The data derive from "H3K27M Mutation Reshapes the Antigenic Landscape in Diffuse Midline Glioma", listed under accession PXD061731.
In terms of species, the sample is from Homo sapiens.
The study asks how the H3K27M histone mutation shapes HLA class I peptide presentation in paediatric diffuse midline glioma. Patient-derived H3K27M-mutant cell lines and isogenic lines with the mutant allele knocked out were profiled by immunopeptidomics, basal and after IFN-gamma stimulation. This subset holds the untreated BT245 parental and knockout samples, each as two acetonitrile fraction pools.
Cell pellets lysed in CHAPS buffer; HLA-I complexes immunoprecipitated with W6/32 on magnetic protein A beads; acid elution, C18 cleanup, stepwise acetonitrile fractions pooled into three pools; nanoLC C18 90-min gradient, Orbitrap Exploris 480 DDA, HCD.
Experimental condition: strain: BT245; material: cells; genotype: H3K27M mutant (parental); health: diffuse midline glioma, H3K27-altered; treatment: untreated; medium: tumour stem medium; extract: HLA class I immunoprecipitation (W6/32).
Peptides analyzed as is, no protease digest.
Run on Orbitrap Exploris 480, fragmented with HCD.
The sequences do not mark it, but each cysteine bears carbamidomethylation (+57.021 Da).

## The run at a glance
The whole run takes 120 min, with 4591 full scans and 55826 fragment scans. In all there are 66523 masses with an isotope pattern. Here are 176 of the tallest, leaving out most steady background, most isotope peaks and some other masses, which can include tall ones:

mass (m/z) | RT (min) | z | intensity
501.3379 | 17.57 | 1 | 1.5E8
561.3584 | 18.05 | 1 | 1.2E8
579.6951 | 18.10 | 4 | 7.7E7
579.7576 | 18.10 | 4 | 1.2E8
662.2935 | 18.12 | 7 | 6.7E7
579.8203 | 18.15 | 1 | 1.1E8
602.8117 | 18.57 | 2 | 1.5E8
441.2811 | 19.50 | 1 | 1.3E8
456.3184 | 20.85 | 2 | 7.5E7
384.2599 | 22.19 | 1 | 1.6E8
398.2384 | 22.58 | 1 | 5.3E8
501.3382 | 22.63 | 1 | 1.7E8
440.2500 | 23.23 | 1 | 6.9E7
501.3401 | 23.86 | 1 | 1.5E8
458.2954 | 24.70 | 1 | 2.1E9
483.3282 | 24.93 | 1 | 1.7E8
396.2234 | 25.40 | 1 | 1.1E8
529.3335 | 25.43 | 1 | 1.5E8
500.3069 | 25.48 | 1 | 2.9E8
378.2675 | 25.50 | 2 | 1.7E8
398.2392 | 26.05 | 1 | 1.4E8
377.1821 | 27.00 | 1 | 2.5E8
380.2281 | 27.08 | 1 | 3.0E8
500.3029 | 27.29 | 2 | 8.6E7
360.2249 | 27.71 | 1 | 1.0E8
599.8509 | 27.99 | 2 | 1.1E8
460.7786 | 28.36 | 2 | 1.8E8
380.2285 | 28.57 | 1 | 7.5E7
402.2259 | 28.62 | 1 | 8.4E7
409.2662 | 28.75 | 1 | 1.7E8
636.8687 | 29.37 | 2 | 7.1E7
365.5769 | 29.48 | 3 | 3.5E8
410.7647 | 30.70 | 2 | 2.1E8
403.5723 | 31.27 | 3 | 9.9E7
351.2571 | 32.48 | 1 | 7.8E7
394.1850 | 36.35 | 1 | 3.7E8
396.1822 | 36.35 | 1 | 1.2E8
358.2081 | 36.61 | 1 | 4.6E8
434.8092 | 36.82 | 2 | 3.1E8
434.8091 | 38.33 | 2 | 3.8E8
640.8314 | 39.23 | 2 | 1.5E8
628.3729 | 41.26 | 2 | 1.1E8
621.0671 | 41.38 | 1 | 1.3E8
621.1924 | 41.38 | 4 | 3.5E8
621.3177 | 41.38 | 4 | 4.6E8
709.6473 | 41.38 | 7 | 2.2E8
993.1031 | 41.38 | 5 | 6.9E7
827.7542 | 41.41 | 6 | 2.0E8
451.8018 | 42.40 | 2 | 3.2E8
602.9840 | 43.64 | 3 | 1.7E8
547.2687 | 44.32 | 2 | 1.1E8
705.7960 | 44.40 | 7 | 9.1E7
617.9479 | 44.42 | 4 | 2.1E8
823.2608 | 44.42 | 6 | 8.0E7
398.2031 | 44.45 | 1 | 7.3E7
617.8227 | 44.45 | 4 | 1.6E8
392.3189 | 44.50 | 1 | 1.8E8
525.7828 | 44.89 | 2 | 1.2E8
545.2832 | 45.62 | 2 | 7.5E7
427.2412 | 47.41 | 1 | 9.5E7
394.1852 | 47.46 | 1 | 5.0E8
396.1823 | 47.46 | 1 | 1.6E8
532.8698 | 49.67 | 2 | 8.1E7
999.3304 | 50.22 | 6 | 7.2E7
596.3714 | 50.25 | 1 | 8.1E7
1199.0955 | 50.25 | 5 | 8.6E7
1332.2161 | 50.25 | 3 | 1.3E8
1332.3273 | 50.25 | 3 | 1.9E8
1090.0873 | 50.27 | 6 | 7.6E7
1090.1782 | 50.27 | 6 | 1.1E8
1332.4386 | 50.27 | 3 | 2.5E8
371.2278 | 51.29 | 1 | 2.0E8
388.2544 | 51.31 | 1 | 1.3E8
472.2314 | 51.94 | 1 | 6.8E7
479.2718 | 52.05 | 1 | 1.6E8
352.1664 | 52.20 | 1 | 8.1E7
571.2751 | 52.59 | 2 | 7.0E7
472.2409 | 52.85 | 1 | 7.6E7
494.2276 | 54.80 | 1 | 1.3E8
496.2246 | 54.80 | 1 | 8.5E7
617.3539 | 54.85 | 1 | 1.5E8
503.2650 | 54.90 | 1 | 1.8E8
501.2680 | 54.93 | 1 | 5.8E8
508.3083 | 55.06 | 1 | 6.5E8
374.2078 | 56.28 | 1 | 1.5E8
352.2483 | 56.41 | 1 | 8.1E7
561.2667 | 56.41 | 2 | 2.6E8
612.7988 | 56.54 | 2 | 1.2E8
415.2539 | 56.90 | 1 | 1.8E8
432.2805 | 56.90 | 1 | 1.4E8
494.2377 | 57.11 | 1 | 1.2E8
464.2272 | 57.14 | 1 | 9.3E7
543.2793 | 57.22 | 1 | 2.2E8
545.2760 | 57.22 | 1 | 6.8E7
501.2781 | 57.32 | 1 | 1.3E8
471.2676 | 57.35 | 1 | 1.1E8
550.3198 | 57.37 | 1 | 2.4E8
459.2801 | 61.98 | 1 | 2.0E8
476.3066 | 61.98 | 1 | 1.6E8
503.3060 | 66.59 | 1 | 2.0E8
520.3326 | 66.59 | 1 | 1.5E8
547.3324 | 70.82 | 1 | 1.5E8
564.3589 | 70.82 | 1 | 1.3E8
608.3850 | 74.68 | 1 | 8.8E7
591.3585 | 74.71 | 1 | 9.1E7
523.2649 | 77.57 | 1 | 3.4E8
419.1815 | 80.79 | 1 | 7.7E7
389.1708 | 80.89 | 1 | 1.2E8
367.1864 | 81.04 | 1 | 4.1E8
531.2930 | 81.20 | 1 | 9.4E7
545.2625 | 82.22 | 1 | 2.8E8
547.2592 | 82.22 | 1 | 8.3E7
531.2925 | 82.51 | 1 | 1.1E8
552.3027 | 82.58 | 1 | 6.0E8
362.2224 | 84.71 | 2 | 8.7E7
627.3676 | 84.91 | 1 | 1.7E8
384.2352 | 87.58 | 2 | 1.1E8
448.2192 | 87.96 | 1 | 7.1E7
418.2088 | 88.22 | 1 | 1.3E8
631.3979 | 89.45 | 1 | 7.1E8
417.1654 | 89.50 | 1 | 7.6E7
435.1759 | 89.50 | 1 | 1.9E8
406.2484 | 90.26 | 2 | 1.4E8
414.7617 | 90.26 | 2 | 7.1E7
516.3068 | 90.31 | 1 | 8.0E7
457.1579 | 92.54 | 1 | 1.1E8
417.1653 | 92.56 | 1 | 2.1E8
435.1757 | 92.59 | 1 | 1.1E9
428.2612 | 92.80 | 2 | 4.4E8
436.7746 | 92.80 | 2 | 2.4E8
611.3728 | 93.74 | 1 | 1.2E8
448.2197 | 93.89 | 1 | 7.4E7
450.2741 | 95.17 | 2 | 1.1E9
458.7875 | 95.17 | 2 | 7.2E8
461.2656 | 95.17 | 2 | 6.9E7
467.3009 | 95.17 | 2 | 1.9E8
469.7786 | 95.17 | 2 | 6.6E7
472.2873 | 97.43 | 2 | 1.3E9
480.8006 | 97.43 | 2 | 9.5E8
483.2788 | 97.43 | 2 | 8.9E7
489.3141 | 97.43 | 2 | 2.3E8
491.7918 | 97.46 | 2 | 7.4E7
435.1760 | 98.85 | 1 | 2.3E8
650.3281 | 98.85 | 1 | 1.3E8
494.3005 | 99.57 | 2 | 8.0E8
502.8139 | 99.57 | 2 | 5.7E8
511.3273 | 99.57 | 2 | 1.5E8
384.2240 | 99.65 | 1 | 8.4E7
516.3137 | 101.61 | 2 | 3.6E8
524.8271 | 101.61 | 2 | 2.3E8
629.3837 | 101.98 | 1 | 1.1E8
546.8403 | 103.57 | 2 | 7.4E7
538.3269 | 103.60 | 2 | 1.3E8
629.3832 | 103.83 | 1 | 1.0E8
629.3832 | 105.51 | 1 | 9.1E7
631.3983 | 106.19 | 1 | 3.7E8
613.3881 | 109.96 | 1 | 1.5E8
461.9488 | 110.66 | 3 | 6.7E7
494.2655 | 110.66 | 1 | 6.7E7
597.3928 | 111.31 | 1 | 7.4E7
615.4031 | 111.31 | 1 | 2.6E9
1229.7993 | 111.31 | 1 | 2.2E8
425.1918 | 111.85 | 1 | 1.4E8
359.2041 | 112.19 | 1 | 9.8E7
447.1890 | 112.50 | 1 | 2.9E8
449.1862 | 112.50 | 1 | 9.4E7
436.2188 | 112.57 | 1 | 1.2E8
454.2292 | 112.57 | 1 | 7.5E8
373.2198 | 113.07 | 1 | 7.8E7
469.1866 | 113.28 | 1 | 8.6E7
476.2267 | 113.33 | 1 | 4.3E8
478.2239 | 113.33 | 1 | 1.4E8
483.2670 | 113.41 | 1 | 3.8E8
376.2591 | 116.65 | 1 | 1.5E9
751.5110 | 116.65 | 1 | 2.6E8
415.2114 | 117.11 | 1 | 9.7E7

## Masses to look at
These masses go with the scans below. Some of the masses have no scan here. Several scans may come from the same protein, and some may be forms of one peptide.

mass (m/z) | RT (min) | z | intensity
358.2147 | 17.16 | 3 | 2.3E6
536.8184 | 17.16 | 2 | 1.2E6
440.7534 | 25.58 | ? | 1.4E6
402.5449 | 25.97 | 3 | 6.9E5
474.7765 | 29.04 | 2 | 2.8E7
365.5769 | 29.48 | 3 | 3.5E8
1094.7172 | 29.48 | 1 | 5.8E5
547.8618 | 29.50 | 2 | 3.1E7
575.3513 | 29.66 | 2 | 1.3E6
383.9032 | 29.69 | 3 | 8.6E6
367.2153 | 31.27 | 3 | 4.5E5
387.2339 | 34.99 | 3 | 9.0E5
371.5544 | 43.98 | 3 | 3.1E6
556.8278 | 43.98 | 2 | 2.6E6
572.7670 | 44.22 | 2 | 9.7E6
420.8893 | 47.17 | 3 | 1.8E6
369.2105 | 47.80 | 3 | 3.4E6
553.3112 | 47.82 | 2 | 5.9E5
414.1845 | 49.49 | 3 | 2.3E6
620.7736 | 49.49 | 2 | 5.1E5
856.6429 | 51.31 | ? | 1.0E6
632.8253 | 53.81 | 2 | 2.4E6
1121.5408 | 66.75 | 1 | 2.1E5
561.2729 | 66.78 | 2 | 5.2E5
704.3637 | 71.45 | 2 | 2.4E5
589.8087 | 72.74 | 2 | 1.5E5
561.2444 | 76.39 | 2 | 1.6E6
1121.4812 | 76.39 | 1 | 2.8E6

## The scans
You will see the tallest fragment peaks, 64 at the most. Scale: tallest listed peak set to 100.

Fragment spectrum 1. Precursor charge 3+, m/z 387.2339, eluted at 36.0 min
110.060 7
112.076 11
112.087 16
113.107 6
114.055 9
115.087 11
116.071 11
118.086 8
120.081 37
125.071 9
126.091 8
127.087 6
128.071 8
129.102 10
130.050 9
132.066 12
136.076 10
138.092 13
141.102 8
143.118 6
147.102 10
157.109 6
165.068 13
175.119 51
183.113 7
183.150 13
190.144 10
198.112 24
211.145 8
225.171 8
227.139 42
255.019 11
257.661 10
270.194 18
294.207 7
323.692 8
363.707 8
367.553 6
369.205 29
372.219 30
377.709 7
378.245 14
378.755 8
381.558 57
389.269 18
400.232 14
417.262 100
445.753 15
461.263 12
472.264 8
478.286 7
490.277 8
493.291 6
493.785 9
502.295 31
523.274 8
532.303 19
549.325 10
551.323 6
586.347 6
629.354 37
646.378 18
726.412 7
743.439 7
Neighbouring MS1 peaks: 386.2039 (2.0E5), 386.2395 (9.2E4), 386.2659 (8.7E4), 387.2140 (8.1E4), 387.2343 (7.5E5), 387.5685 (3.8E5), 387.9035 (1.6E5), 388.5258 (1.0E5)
Matched peaks:
y1+	175.119
y3+	478.286
y4+	549.325
y5+	646.378
y5++	323.692
y6+	743.439
y6++	372.219
y7++	445.753
y8++	502.295
b2+	270.194
b3+	417.262
b4++	257.661
b8++	493.291
y1-H2O+	157.109
y3-NH3+	461.263
y4-NH3+	532.303
y5-NH3+	629.354
y6-NH3+	726.412
y6-NH3++	363.707
y8-NH3++	493.785
b2-NH3++	127.087
b3-NH3+	400.232
a3+	389.269
precursor-NH3+++	381.558
internal PAFR	472.264
imm(R-NH3)	112.087
imm(F)	120.081
Rank 1: RLFPPAFRR
ID confidence: almost certain
Lower-ranked matches: nothing close

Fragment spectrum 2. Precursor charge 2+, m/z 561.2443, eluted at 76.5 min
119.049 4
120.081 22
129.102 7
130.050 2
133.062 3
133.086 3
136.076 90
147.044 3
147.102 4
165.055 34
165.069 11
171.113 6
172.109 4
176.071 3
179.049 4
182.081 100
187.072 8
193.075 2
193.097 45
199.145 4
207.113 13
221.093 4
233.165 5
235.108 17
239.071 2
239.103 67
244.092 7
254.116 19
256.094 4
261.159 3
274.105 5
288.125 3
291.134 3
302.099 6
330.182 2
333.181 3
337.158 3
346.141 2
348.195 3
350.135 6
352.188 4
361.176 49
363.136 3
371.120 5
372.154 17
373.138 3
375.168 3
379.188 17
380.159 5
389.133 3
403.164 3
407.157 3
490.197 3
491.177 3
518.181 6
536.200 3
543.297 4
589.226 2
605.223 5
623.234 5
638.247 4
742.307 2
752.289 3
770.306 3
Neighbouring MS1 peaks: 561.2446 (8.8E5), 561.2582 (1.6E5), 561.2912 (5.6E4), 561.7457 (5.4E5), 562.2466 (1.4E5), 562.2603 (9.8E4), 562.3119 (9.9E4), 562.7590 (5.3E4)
Matched peaks:
y1+	182.081
y2+	239.103
y3+	352.188
b2+	235.108
b3+	350.135
b4+	407.157
b5+	536.200
b6+	623.234
b7+	770.306
y2-H2O+	221.093
b6-H2O+	605.223
b7-H2O+	752.289
a2+	207.113
a7+	742.307
internal LG	171.113
internal AD	187.072
internal FL-CO	233.165
internal ADG	244.092
internal GES-H2O	256.094
internal FL	261.159
internal GES	274.105
internal DGE	302.099
internal SFL-H2O	330.182
internal SFL	348.195
internal ADGE	373.138
internal DGES	389.133
imm(F)	120.081
imm(Y)	136.076
Rank 1: YADGESFLGY
ID confidence: almost certain
Lower-ranked matches: nothing close

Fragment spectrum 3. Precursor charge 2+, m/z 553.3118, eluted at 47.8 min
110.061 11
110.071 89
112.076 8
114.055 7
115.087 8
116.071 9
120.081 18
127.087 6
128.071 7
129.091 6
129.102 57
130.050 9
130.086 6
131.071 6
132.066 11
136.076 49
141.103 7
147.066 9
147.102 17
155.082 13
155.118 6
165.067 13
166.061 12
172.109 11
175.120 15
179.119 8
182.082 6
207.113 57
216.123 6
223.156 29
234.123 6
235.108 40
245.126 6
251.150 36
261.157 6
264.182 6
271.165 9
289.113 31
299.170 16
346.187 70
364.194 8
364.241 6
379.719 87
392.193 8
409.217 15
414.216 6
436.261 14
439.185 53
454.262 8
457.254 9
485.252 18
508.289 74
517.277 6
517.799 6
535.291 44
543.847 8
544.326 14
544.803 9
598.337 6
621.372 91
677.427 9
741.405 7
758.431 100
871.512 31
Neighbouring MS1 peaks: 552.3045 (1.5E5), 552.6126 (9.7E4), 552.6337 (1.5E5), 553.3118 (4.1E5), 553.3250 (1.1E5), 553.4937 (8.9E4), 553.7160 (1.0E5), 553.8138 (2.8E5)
Matched peaks:
y1+	175.120
y3+	409.217
y4+	508.289
y5+	621.372
y6+	758.431
y6++	379.719
y7+	871.512
y7++	436.261
b2+	235.108
b4+	485.252
b5+	598.337
y2-NH3+	245.126
y3-NH3+	392.193
y6-NH3+	741.405
b4-H2O++	234.123
b8-H2O++	457.254
a2+	207.113
precursor-NH3++	544.803
internal IH-CO	223.156
internal IH	251.150
internal YIH	414.216
imm(H)	110.071
imm(F)	120.081
imm(Y)	136.076
Rank 1: AYIHIVFSR
ID confidence: almost certain
Lower-ranked matches: nothing close

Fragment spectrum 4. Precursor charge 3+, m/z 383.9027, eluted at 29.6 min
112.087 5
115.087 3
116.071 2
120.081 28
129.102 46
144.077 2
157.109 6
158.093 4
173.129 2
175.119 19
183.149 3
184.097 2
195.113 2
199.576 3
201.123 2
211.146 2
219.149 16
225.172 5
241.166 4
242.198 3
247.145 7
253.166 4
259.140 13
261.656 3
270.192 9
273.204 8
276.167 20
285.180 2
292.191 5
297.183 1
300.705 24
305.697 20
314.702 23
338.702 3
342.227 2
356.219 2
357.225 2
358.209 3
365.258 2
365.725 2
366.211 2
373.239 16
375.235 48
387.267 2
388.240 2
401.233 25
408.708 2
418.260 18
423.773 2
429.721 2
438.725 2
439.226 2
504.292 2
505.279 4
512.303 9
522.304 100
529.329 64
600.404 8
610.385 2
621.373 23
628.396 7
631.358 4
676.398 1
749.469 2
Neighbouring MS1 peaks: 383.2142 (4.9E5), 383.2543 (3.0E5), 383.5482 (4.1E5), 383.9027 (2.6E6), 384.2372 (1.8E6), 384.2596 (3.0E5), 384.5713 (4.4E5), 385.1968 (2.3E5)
Matched peaks:
y1+	175.119
y2+	276.167
y3+	375.235
y4+	522.304
y4++	261.656
y5+	621.373
y6+	749.469
b2+	270.192
b3+	401.233
b3++	201.123
b4+	529.329
b5+	628.396
b5++	314.702
b6++	388.240
y1-H2O+	157.109
y1-NH3+	158.093
y2-NH3+	259.140
y3-H2O+	357.225
y3-NH3+	358.209
y4-H2O+	504.292
y4-NH3+	505.279
b2-NH3+	253.166
b4-NH3+	512.303
b5-H2O+	610.385
b5-H2O++	305.697
a2+	242.198
a3+	373.239
a5+	600.404
internal VF-CO	219.149
internal VF	247.145
imm(R-NH3)	112.087
imm(F)	120.081
Rank 1: RLMKVFVTR
ID confidence: almost certain
Lower-ranked matches: nothing close

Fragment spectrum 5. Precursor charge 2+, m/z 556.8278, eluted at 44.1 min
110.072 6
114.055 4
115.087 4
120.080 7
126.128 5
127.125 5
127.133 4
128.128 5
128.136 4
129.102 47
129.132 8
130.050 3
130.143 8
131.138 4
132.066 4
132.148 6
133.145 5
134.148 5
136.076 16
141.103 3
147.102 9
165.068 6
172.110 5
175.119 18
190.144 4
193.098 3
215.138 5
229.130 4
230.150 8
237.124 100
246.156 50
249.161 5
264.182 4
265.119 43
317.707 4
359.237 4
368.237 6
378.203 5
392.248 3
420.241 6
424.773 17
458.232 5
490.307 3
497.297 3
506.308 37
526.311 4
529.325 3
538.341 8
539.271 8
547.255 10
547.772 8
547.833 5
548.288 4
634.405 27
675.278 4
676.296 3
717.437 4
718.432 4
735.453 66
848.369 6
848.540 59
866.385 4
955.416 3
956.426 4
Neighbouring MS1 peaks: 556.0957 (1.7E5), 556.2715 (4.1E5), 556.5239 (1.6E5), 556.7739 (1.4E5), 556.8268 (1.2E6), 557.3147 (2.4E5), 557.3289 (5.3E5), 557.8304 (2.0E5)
Matched peaks:
y1+	175.119
y2+	246.156
y3+	359.237
y4+	506.308
y5+	634.405
y5++	317.707
y6+	735.453
y7+	848.540
y7++	424.773
b2+	265.119
b3+	378.203
y2-NH3+	229.130
y6-H2O+	717.437
y6-NH3+	718.432
y8-H2O++	497.297
a2+	237.124
internal LT	215.138
internal TK	230.150
internal LTKF	490.307
imm(F)	120.080
imm(Y)	136.076
Rank 1: TYLTKFIAR
ID confidence: almost certain
Lower-ranked matches: nothing close

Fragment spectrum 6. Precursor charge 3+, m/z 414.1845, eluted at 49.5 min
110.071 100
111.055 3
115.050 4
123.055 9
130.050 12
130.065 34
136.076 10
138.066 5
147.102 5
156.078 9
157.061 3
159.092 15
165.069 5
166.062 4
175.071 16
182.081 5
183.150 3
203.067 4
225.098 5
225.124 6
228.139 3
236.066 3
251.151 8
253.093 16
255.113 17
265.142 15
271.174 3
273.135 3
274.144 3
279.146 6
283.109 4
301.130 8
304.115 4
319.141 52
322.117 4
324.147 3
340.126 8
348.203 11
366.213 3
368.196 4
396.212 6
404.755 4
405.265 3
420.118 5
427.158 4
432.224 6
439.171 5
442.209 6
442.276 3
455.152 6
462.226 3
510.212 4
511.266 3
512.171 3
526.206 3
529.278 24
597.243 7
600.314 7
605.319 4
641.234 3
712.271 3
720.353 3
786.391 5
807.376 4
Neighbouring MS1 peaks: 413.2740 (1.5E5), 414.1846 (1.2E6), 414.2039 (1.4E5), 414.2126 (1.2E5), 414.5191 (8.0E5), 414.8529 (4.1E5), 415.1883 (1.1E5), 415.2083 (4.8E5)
Matched peaks:
y1+	182.081
y2+	319.141
y3+	432.224
y4+	529.278
y4++	265.142
y5+	600.314
y6+	786.391
y7++	462.226
b2+	203.067
b4+	455.152
b5+	641.234
b6+	712.271
y2-H2O+	301.130
y4-H2O+	511.266
a2+	175.071
a4+	427.158
internal DH-CO	225.098
internal IH	251.151
internal DH	253.093
internal SDH-H2O	322.117
internal HW	324.147
internal SDH	340.126
internal PIH	348.203
internal DHW	439.171
internal DHWA	510.212
internal SDHW	526.206
imm(H)	110.071
imm(Y)	136.076
imm(W)	159.092
Rank 1: DSDHWAPIHY
ID confidence: almost certain
Lower-ranked matches: nothing close

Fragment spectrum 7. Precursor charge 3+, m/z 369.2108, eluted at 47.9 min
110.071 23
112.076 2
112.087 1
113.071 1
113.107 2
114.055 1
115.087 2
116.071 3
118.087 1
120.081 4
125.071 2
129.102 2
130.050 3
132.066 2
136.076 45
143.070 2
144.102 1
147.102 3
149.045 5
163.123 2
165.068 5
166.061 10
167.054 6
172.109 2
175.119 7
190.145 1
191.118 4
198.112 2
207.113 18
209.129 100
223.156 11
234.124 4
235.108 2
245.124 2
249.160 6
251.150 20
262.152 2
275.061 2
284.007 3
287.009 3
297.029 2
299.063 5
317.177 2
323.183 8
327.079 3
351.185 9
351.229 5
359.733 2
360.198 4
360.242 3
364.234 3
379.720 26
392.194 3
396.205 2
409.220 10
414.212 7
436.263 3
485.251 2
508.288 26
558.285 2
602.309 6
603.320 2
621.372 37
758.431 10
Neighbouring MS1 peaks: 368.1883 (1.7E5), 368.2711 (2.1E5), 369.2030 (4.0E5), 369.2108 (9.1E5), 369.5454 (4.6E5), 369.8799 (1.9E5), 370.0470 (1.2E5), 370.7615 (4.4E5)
Same neutral mass as scan 3, at another charge and at about the same time. Shared peaks include scan 3's b4+, y1+, y3+, y4+, y5+, y6+, y6++ and y7++.
Matched peaks:
y1+	175.119
y2+	262.152
y3+	409.220
y4+	508.288
y5+	621.372
y6+	758.431
y6++	379.720
y7++	436.263
b2+	235.108
b4+	485.251
y2-NH3+	245.124
y3-NH3+	392.194
b4-H2O++	234.124
a2+	207.113
internal IH-CO	223.156
internal IH	251.150
internal IHI	364.234
internal YIH	414.212
imm(H)	110.071
imm(R-NH3)	112.087
imm(F)	120.081
imm(Y)	136.076
Rank 1: AYIHIVFSR
ID confidence: almost certain
Lower-ranked matches: nothing close

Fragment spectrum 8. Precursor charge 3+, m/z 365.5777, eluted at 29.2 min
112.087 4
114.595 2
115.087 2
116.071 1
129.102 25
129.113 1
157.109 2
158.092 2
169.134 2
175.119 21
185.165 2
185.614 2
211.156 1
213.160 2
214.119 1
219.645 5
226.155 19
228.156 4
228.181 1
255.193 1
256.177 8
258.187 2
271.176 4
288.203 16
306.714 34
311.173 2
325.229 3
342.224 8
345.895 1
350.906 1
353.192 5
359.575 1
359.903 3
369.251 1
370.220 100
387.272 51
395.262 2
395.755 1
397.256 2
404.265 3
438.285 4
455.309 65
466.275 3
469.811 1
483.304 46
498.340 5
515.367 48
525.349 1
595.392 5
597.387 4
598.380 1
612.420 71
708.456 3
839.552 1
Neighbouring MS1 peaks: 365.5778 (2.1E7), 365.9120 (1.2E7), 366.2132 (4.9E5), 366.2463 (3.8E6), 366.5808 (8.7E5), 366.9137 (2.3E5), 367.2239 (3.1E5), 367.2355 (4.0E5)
Matched peaks:
y1+	175.119
y2+	288.203
y3+	387.272
y4+	515.367
y4++	258.187
y5+	612.420
y5++	306.714
y7+	839.552
y8++	469.811
b2+	256.177
b3+	370.220
b3++	185.614
b4+	483.304
b6+	708.456
b7++	404.265
y1-H2O+	157.109
y1-NH3+	158.092
y2-NH3+	271.176
y4-NH3+	498.340
y5-NH3+	595.392
b3-NH3+	353.192
b4-NH3+	466.275
b7-H2O++	395.262
b7-NH3++	395.755
a1+	129.113
a2+	228.181
a3+	342.224
a4+	455.309
precursor-H2O+++	359.575
precursor-NH3+++	359.903
internal VL-CO	185.165
internal VL	213.160
internal VN	214.119
internal PK	226.155
imm(R-NH3)	112.087
Rank 1: RVNIPKVLR
ID confidence: almost certain
Lower-ranked matches: nothing close

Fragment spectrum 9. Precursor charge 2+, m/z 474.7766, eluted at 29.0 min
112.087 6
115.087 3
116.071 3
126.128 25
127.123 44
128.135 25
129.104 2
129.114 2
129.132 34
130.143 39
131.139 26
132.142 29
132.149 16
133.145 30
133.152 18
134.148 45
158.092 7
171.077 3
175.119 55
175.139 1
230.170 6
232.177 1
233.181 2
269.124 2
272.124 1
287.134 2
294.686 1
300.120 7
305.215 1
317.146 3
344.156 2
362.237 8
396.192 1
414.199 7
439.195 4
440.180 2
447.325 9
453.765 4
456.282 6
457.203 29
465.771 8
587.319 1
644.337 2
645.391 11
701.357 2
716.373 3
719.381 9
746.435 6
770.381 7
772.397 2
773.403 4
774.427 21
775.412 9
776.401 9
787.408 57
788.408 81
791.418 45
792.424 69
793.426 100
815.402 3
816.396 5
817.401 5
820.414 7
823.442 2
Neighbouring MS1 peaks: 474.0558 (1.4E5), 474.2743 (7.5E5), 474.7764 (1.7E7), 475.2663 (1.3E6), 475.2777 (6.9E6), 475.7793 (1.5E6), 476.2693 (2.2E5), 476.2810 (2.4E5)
Matched peaks: no ion series assigned
Rank 1: not identified

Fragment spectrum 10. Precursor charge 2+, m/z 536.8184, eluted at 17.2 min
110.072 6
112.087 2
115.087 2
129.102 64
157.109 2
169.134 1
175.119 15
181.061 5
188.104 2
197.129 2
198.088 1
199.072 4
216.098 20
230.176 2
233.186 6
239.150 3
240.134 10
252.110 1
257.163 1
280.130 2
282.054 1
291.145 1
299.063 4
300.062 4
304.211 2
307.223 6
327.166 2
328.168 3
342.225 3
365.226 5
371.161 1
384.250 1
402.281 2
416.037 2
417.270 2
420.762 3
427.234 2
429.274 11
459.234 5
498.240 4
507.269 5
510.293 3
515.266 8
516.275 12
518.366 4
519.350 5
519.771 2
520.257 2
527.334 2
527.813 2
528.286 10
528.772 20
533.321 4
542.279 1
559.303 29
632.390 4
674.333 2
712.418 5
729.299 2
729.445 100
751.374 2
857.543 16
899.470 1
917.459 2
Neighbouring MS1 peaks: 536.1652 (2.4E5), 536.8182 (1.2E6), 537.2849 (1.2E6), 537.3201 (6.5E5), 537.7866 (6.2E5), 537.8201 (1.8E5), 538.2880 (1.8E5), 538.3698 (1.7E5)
Matched peaks:
y1+	175.119
y3+	402.281
y4+	533.321
y5+	632.390
y6+	729.445
y6++	365.226
y7+	857.543
y7++	429.274
b2+	216.098
y1-H2O+	157.109
y6-NH3+	712.418
y7-NH3++	420.762
b2-H2O+	198.088
b2-NH3+	199.072
b3-NH3+	327.166
a2+	188.104
precursor-H2O++	527.813
internal PV-CO	169.134
internal PV	197.129
internal QK	257.163
internal PVM	328.168
imm(R-NH3)	112.087
Rank 1: SQKPVMVKR
ID confidence: almost certain
Lower-ranked matches: nothing close

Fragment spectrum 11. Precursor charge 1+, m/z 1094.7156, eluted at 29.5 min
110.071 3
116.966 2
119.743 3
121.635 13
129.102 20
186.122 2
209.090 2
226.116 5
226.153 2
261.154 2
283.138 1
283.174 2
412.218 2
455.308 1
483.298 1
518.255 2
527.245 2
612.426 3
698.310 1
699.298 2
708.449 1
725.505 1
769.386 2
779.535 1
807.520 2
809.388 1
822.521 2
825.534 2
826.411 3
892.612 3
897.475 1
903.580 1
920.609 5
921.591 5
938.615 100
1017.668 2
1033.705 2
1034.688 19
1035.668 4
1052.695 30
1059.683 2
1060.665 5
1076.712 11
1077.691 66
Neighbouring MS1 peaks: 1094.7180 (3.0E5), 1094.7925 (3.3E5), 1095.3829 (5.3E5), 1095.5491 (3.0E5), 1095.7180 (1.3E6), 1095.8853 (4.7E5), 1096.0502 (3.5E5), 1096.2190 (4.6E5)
The same neutral mass as scan 8, in a different charge state and at about the same time. Shared peaks include that scan's b4+, b6+ and y5+.
Matched peaks:
y5+	612.426
y6+	725.505
y8+	938.615
b4+	483.298
b6+	708.449
b7+	807.520
b8+	920.609
y7-NH3+	822.521
y8-NH3+	921.591
b8-NH3+	903.580
a4+	455.308
a8+	892.612
precursor-H2O+	1076.712
precursor-NH3+	1077.691
Rank 1: RVNIPKVLR
ID confidence: almost certain
Lower-ranked matches: nothing close

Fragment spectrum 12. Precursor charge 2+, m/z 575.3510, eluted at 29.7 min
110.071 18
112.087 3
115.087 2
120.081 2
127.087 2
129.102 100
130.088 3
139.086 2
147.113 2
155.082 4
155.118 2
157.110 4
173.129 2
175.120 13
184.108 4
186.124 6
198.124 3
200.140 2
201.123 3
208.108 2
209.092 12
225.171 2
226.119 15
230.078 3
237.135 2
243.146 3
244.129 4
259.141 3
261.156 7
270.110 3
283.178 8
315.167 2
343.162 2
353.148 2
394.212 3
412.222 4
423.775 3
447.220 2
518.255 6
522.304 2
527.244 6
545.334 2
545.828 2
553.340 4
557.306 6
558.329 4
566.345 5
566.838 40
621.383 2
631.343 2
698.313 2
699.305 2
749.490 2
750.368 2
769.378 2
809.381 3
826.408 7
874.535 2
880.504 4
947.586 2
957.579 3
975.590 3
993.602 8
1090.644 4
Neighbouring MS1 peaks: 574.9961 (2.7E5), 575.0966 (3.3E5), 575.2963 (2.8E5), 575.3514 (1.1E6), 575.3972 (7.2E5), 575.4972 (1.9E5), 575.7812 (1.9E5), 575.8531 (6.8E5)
Same neutral mass as scan 4, in a different charge state and at about the same time. Shared peaks include that scan's y1+, y4+ and y5+.
Matched peaks:
y1+	175.120
y4+	522.304
y5+	621.383
y7+	880.504
y8+	993.602
b7+	874.535
b8+	975.590
y1-H2O+	157.110
y2-NH3+	259.141
b8-H2O+	957.579
a8+	947.586
precursor-H2O++	566.345
precursor-NH3++	566.838
imm(R-NH3)	112.087
imm(F)	120.081
Rank 1: RLMKVFVTR
ID confidence: almost certain
Lower-ranked matches: nothing close

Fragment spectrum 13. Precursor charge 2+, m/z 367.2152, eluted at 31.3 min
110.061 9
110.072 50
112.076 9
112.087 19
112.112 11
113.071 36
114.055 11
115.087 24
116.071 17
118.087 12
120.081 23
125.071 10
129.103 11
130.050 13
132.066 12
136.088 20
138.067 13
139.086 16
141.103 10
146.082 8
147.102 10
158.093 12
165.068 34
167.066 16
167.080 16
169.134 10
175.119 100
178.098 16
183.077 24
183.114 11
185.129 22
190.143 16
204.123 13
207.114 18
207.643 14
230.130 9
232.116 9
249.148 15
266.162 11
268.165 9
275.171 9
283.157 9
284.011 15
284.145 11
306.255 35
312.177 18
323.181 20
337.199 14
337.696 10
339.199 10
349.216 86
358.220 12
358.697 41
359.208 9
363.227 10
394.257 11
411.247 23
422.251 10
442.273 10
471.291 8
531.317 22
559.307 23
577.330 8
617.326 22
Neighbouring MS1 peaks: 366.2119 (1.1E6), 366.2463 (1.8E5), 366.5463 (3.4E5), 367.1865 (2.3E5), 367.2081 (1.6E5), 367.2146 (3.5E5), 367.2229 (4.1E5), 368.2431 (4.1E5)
Matched peaks: no ion series assigned
Rank 1: no peptide assigned

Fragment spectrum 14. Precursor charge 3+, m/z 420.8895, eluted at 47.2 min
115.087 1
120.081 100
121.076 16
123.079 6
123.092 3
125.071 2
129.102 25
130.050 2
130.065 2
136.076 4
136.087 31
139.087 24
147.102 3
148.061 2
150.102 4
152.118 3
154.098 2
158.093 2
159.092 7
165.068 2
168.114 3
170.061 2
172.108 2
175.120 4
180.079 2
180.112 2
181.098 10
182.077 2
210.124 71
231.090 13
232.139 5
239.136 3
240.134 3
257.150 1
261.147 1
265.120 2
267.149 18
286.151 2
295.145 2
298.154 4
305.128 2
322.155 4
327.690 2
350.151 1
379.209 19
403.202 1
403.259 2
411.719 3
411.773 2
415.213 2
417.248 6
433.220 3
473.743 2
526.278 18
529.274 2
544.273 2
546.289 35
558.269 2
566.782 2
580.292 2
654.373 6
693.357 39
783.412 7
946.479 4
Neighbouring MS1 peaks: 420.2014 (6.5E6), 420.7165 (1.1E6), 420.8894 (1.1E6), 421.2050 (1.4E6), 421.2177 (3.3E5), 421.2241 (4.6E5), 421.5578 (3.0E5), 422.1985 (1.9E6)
Matched peaks:
y1+	175.120
y2+	232.139
y3+	379.209
y4+	526.278
y5+	654.373
y5++	327.690
y6+	783.412
y7+	946.479
y7++	473.743
y8++	566.782
b2++	158.093
y8-NH3++	558.269
b2-NH3+	298.154
b4-H2O++	295.145
b6-NH3++	433.220
precursor-NH3+++	415.213
imm(F)	120.081
imm(Y)	136.076
imm(W)	159.092
Rank 1: KWYEKFFGR
ID confidence: almost certain
Lower-ranked matches: nothing close

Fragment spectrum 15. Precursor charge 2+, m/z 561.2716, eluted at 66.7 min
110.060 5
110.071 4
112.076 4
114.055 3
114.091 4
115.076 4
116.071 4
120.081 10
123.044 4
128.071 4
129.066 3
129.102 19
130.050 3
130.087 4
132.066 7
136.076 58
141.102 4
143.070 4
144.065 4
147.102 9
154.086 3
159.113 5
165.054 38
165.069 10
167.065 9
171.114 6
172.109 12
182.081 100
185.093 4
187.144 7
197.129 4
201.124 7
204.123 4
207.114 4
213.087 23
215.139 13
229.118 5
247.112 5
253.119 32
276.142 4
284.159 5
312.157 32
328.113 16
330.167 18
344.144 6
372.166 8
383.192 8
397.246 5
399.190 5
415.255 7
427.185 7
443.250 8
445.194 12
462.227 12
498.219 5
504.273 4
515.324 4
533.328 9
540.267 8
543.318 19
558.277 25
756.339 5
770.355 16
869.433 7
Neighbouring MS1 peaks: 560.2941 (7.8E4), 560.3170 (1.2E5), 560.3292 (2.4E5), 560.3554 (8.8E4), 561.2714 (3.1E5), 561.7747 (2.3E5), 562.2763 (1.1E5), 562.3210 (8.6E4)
Matched peaks:
y1+	182.081
y2+	253.119
b2+	215.139
b3+	330.167
b4+	443.250
b5+	558.277
b7+	770.355
b8+	869.433
b2-H2O+	197.129
b3-H2O+	312.157
b5-H2O+	540.267
a2+	187.144
a4+	415.255
internal VA	171.114
internal DP-CO	185.093
internal DI-CO	201.124
internal DP	213.087
internal DI	229.118
internal DPD	328.113
internal DID	344.144
internal PDVA	383.192
internal DPDV	427.185
internal TDID	445.194
imm(Y)	136.076
Rank 1: LTDIDPDVAY
ID confidence: almost certain
Lower-ranked matches: nothing close

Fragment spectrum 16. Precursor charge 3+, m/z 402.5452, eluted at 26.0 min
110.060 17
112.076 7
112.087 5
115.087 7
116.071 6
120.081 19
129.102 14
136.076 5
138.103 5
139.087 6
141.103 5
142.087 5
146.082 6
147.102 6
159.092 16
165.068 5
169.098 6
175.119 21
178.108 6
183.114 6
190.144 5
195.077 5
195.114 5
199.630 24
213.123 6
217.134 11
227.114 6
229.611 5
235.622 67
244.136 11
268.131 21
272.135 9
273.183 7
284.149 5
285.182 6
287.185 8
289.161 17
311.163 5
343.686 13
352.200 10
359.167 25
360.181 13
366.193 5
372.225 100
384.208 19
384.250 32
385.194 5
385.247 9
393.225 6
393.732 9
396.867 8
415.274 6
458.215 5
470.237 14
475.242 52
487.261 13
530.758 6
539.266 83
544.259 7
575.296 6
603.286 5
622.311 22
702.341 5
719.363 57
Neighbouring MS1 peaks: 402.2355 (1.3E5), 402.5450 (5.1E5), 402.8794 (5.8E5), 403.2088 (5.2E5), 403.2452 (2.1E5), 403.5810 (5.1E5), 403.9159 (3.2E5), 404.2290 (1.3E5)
Matched peaks:
y1+	175.119
y2+	289.161
y3+	475.242
y4+	622.311
y5+	719.363
y5++	360.181
y8++	539.266
b4+	487.261
b4++	244.136
b6++	366.193
y2-NH3+	272.135
y3-NH3+	458.215
y3-NH3++	229.611
y5-NH3+	702.341
y8-NH3++	530.758
b3-NH3++	178.108
b4-NH3+	470.237
b4-NH3++	235.622
b5-NH3++	284.149
precursor-NH3+++	396.867
internal SRD	359.167
imm(R-NH3)	112.087
imm(F)	120.081
imm(W)	159.092
Rank 1: KSRDPFWNR
ID confidence: almost certain
Lower-ranked matches: nothing close

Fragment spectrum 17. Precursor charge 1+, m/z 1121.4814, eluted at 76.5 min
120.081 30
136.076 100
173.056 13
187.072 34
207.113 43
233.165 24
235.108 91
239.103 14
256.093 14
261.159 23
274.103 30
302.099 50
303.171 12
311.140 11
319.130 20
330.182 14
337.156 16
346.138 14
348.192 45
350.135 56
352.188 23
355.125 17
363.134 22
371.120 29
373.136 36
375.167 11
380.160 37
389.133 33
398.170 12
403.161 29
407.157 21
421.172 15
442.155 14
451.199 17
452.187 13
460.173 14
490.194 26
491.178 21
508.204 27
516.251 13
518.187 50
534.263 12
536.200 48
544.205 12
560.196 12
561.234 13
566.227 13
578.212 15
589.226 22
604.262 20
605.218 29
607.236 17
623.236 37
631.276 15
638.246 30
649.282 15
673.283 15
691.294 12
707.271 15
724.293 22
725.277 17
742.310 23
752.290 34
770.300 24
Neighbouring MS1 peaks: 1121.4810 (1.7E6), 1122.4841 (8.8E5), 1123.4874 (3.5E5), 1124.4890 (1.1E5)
The same neutral mass as scan 2, in a different charge state and at about the same time. Recurring here: that scan's b2+, b3+, b4+, b5+, b6+, b7+, y2+ and y3+.
Matched peaks:
y2+	239.103
y3+	352.188
b2+	235.108
b3+	350.135
b4+	407.157
b5+	536.200
b6+	623.236
b7+	770.300
b5-H2O+	518.187
b6-H2O+	605.218
b7-H2O+	752.290
a2+	207.113
a5+	508.204
a7+	742.310
internal GES-H2O	256.093
internal GES	274.103
internal DGE	302.099
internal SFL-H2O	330.182
internal SFL	348.192
internal ADGE	373.136
internal DGES	389.133
internal GESF	421.172
imm(F)	120.081
imm(Y)	136.076
Rank 1: YADGESFLGY
ID confidence: almost certain
Lower-ranked matches: nothing close

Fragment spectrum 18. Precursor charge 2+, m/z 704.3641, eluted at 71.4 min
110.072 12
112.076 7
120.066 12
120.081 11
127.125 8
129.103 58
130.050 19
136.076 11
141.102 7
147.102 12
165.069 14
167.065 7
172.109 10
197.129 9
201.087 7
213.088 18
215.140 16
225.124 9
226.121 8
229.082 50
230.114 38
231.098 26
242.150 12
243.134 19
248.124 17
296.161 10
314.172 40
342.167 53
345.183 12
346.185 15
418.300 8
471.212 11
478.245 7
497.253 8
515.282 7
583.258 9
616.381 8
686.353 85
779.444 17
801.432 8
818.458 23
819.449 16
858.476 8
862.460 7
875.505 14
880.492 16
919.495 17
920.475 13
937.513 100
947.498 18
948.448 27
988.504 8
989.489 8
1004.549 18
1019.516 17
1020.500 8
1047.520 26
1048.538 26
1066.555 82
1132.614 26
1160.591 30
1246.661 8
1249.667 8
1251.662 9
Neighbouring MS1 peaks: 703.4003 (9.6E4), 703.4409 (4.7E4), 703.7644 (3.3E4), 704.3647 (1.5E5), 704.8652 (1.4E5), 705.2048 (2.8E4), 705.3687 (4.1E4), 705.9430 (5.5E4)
Matched peaks:
y1+	120.066
y2+	248.124
y5+	616.381
y6+	779.444
y7+	880.492
y8+	937.513
y9+	1066.555
b2+	229.082
b3+	342.167
b4+	471.212
b8+	948.448
b9+	1047.520
b10+	1160.591
y2-H2O+	230.114
y2-NH3+	231.098
y8-H2O+	919.495
y8-NH3+	920.475
y9-H2O+	1048.538
a2+	201.087
a3+	314.172
a9+	1019.516
internal EI-CO	215.140
internal EI-H2O	225.124
internal LQ	242.150
internal EI	243.134
internal GTYR	478.245
imm(Y)	136.076
Rank 1: [Acetyl]-GEIEGTYRVLQT
ID confidence: almost certain
Lower-ranked matches: nothing close

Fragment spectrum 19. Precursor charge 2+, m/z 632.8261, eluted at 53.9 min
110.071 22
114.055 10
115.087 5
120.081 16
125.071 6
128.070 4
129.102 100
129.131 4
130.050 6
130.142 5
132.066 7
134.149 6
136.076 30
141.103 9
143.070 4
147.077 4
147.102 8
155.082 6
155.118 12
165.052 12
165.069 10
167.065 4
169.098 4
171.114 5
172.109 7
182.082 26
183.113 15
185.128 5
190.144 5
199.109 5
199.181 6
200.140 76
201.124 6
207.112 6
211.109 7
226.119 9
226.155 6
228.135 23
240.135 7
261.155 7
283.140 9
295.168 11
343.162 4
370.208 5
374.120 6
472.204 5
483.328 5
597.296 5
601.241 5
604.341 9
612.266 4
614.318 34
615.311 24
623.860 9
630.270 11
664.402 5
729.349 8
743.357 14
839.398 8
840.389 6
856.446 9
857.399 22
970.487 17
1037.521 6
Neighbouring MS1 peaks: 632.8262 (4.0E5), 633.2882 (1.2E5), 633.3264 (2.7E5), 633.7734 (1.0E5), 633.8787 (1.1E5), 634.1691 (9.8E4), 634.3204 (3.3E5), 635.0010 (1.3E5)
Matched peaks:
y1+	182.082
y2+	295.168
y5+	664.402
y8+	1037.521
b2+	228.135
b3+	343.162
b4+	472.204
b5+	601.241
b6+	729.349
b7+	857.399
b8+	970.487
b2-NH3+	211.109
b7-H2O+	839.398
b7-NH3+	840.389
a2+	200.140
internal DEE	374.120
internal KQLL	483.328
imm(Y)	136.076
Rank 1: NLDEEKQLLY
ID confidence: almost certain
Lower-ranked matches: nothing close

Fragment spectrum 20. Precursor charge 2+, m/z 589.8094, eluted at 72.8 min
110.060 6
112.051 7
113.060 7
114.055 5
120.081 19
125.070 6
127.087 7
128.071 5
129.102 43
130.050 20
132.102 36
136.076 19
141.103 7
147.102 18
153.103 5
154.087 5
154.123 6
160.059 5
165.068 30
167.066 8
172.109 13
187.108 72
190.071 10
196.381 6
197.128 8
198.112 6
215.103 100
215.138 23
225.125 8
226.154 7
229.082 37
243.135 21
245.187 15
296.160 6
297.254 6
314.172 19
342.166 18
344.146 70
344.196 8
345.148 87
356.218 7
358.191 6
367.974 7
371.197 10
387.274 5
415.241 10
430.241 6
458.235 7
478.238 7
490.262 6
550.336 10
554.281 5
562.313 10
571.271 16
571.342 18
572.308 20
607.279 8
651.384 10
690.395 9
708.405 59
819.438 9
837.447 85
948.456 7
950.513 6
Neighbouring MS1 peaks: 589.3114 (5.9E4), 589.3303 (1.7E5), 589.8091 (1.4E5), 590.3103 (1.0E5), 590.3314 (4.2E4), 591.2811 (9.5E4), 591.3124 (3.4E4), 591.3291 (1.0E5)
Compared with scan 18, this peptide measures about 229.11 Da lighter. Shared peaks include that scan's b2+ and b3+. Shifted by that mass: scan 18's y5+ to 387.274 (y3+ here), y6+ to 550.336 (y4+ here), y7+ to 651.384 (y5+ here), y8+ to 708.405 (y6+ here), y9+ to 837.447 (y7+ here).
Matched peaks:
y1+	132.102
y3+	387.274
y4+	550.336
y5+	651.384
y6+	708.405
y7+	837.447
b2+	229.082
b3+	342.166
y6-H2O+	690.395
y7-H2O+	819.438
a3+	314.172
internal GTYR	478.238
imm(Y)	136.076
Rank 1: [Acetyl]-GEIEGTYRVL
ID confidence: almost certain
Lower-ranked matches: nothing close

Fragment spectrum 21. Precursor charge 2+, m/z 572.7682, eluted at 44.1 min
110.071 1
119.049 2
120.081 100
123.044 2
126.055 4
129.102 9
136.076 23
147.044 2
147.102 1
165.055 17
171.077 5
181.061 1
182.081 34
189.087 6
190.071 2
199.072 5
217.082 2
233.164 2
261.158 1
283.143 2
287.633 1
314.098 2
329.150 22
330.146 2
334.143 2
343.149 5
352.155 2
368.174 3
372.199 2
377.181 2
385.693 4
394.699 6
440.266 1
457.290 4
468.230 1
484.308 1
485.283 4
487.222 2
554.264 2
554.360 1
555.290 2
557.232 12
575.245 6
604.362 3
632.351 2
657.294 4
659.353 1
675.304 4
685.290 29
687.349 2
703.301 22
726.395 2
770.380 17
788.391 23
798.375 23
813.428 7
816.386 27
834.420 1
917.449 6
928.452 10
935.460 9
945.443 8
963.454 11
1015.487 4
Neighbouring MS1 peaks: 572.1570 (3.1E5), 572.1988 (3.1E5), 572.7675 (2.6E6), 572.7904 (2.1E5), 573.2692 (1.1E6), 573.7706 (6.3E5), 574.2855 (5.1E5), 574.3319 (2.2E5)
Matched peaks:
y1+	182.081
y2+	329.150
y5+	726.395
y6+	813.428
y7+	928.452
y8+	1015.487
b2+	217.082
b5+	575.245
b6+	703.301
b6++	352.155
b7+	816.386
b8+	963.454
b2-H2O+	199.072
b3-H2O+	314.098
b5-H2O+	557.232
b6-H2O+	685.290
b6-H2O++	343.149
b7-H2O+	798.375
b8-H2O+	945.443
a2+	189.087
a6+	675.304
a7+	788.391
a8+	935.460
internal IF-CO	233.164
internal IF	261.158
internal SRQ	372.199
internal SRQI	485.283
imm(F)	120.081
imm(Y)	136.076
Rank 1: ESDSRQIFY
ID confidence: almost certain
Lower-ranked matches: nothing close

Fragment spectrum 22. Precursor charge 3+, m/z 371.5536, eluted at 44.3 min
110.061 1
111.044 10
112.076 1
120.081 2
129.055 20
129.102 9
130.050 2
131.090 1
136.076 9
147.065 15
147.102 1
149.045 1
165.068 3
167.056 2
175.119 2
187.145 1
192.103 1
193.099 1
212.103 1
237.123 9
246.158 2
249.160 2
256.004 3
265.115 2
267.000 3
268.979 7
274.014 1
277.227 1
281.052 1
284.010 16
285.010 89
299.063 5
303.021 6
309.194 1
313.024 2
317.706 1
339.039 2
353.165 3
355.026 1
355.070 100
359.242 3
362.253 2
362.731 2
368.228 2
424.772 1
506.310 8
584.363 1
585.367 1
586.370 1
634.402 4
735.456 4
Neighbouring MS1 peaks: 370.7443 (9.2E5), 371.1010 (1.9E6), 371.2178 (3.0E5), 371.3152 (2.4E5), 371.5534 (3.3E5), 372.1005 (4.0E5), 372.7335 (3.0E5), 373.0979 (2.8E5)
Same neutral mass as scan 5, in a different charge state and at about the same time. The peaks in common include scan 5's y1+, y2+, y3+, y4+, y5+, y5++, y6+ and y7++.
Matched peaks:
y1+	175.119
y2+	246.158
y3+	359.242
y4+	506.310
y5+	634.402
y5++	317.706
y6+	735.456
y6++	368.228
y7++	424.772
b2+	265.115
y5-NH3++	309.194
a2+	237.123
imm(F)	120.081
imm(Y)	136.076
Rank 1: TYLTKFIAR
ID confidence: highly likely
Lower-ranked matches: nothing close

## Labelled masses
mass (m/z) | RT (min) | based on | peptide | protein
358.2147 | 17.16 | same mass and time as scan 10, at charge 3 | SQKPVMVKR | RPL28
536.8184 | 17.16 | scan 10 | SQKPVMVKR | RPL28
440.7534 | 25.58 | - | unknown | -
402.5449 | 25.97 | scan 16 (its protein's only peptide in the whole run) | KSRDPFWNR | NUP155 (rests on one peptide)
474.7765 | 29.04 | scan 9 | unknown | -
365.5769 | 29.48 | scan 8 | RVNIPKVLR | CLTC (or a close relative)
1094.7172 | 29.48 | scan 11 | RVNIPKVLR | CLTC (or a close relative)
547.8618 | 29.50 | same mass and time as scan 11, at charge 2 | RVNIPKVLR | CLTC (or a close relative)
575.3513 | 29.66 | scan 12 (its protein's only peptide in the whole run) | RLMKVFVTR | GRHPR (rests on one peptide)
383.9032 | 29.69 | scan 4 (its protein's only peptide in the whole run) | RLMKVFVTR | GRHPR (rests on one peptide)
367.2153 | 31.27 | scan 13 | unknown | -
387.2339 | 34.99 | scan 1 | RLFPPAFRR | TMEM259
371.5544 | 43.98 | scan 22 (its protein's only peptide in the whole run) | TYLTKFIAR | XAB2 (rests on one peptide)
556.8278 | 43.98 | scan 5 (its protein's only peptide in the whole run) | TYLTKFIAR | XAB2 (rests on one peptide)
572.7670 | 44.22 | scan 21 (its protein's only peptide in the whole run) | ESDSRQIFY | SLC30A5 (rests on one peptide)
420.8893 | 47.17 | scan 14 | KWYEKFFGR | ALG1
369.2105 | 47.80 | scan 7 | AYIHIVFSR | TMEM259
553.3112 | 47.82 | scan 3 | AYIHIVFSR | TMEM259
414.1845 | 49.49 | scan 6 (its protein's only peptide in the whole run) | DSDHWAPIHY | KRIT1 (rests on one peptide)
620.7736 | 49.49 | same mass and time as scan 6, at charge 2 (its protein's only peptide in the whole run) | DSDHWAPIHY | KRIT1 (rests on one peptide)
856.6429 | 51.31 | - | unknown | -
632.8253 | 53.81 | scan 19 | NLDEEKQLLY | FRMD6
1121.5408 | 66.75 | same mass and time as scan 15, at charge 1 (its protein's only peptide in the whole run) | LTDIDPDVAY | LTA4H (rests on one peptide)
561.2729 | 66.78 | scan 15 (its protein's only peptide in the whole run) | LTDIDPDVAY | LTA4H (rests on one peptide)
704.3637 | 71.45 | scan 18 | [Acetyl]-GEIEGTYRVLQT | FARP2
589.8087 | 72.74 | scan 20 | [Acetyl]-GEIEGTYRVL | FARP2
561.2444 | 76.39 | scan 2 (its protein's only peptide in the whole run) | YADGESFLGY | PSMB4 (rests on one peptide)
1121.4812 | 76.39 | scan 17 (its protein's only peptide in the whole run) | YADGESFLGY | PSMB4 (rests on one peptide)

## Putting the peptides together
- Scans 1, 3 and 7: 2 peptides of Membralin (TMEM259, Q4ZIN3). These scans cover residues 58-66 and 84-92 of its 620 residues.
- Scans 18 and 20: 2 peptides of FERM, ARHGEF and pleckstrin domain-containing protein 2 (FARP2, O94887). These scans cover residues 2-13 of its 1054 residues.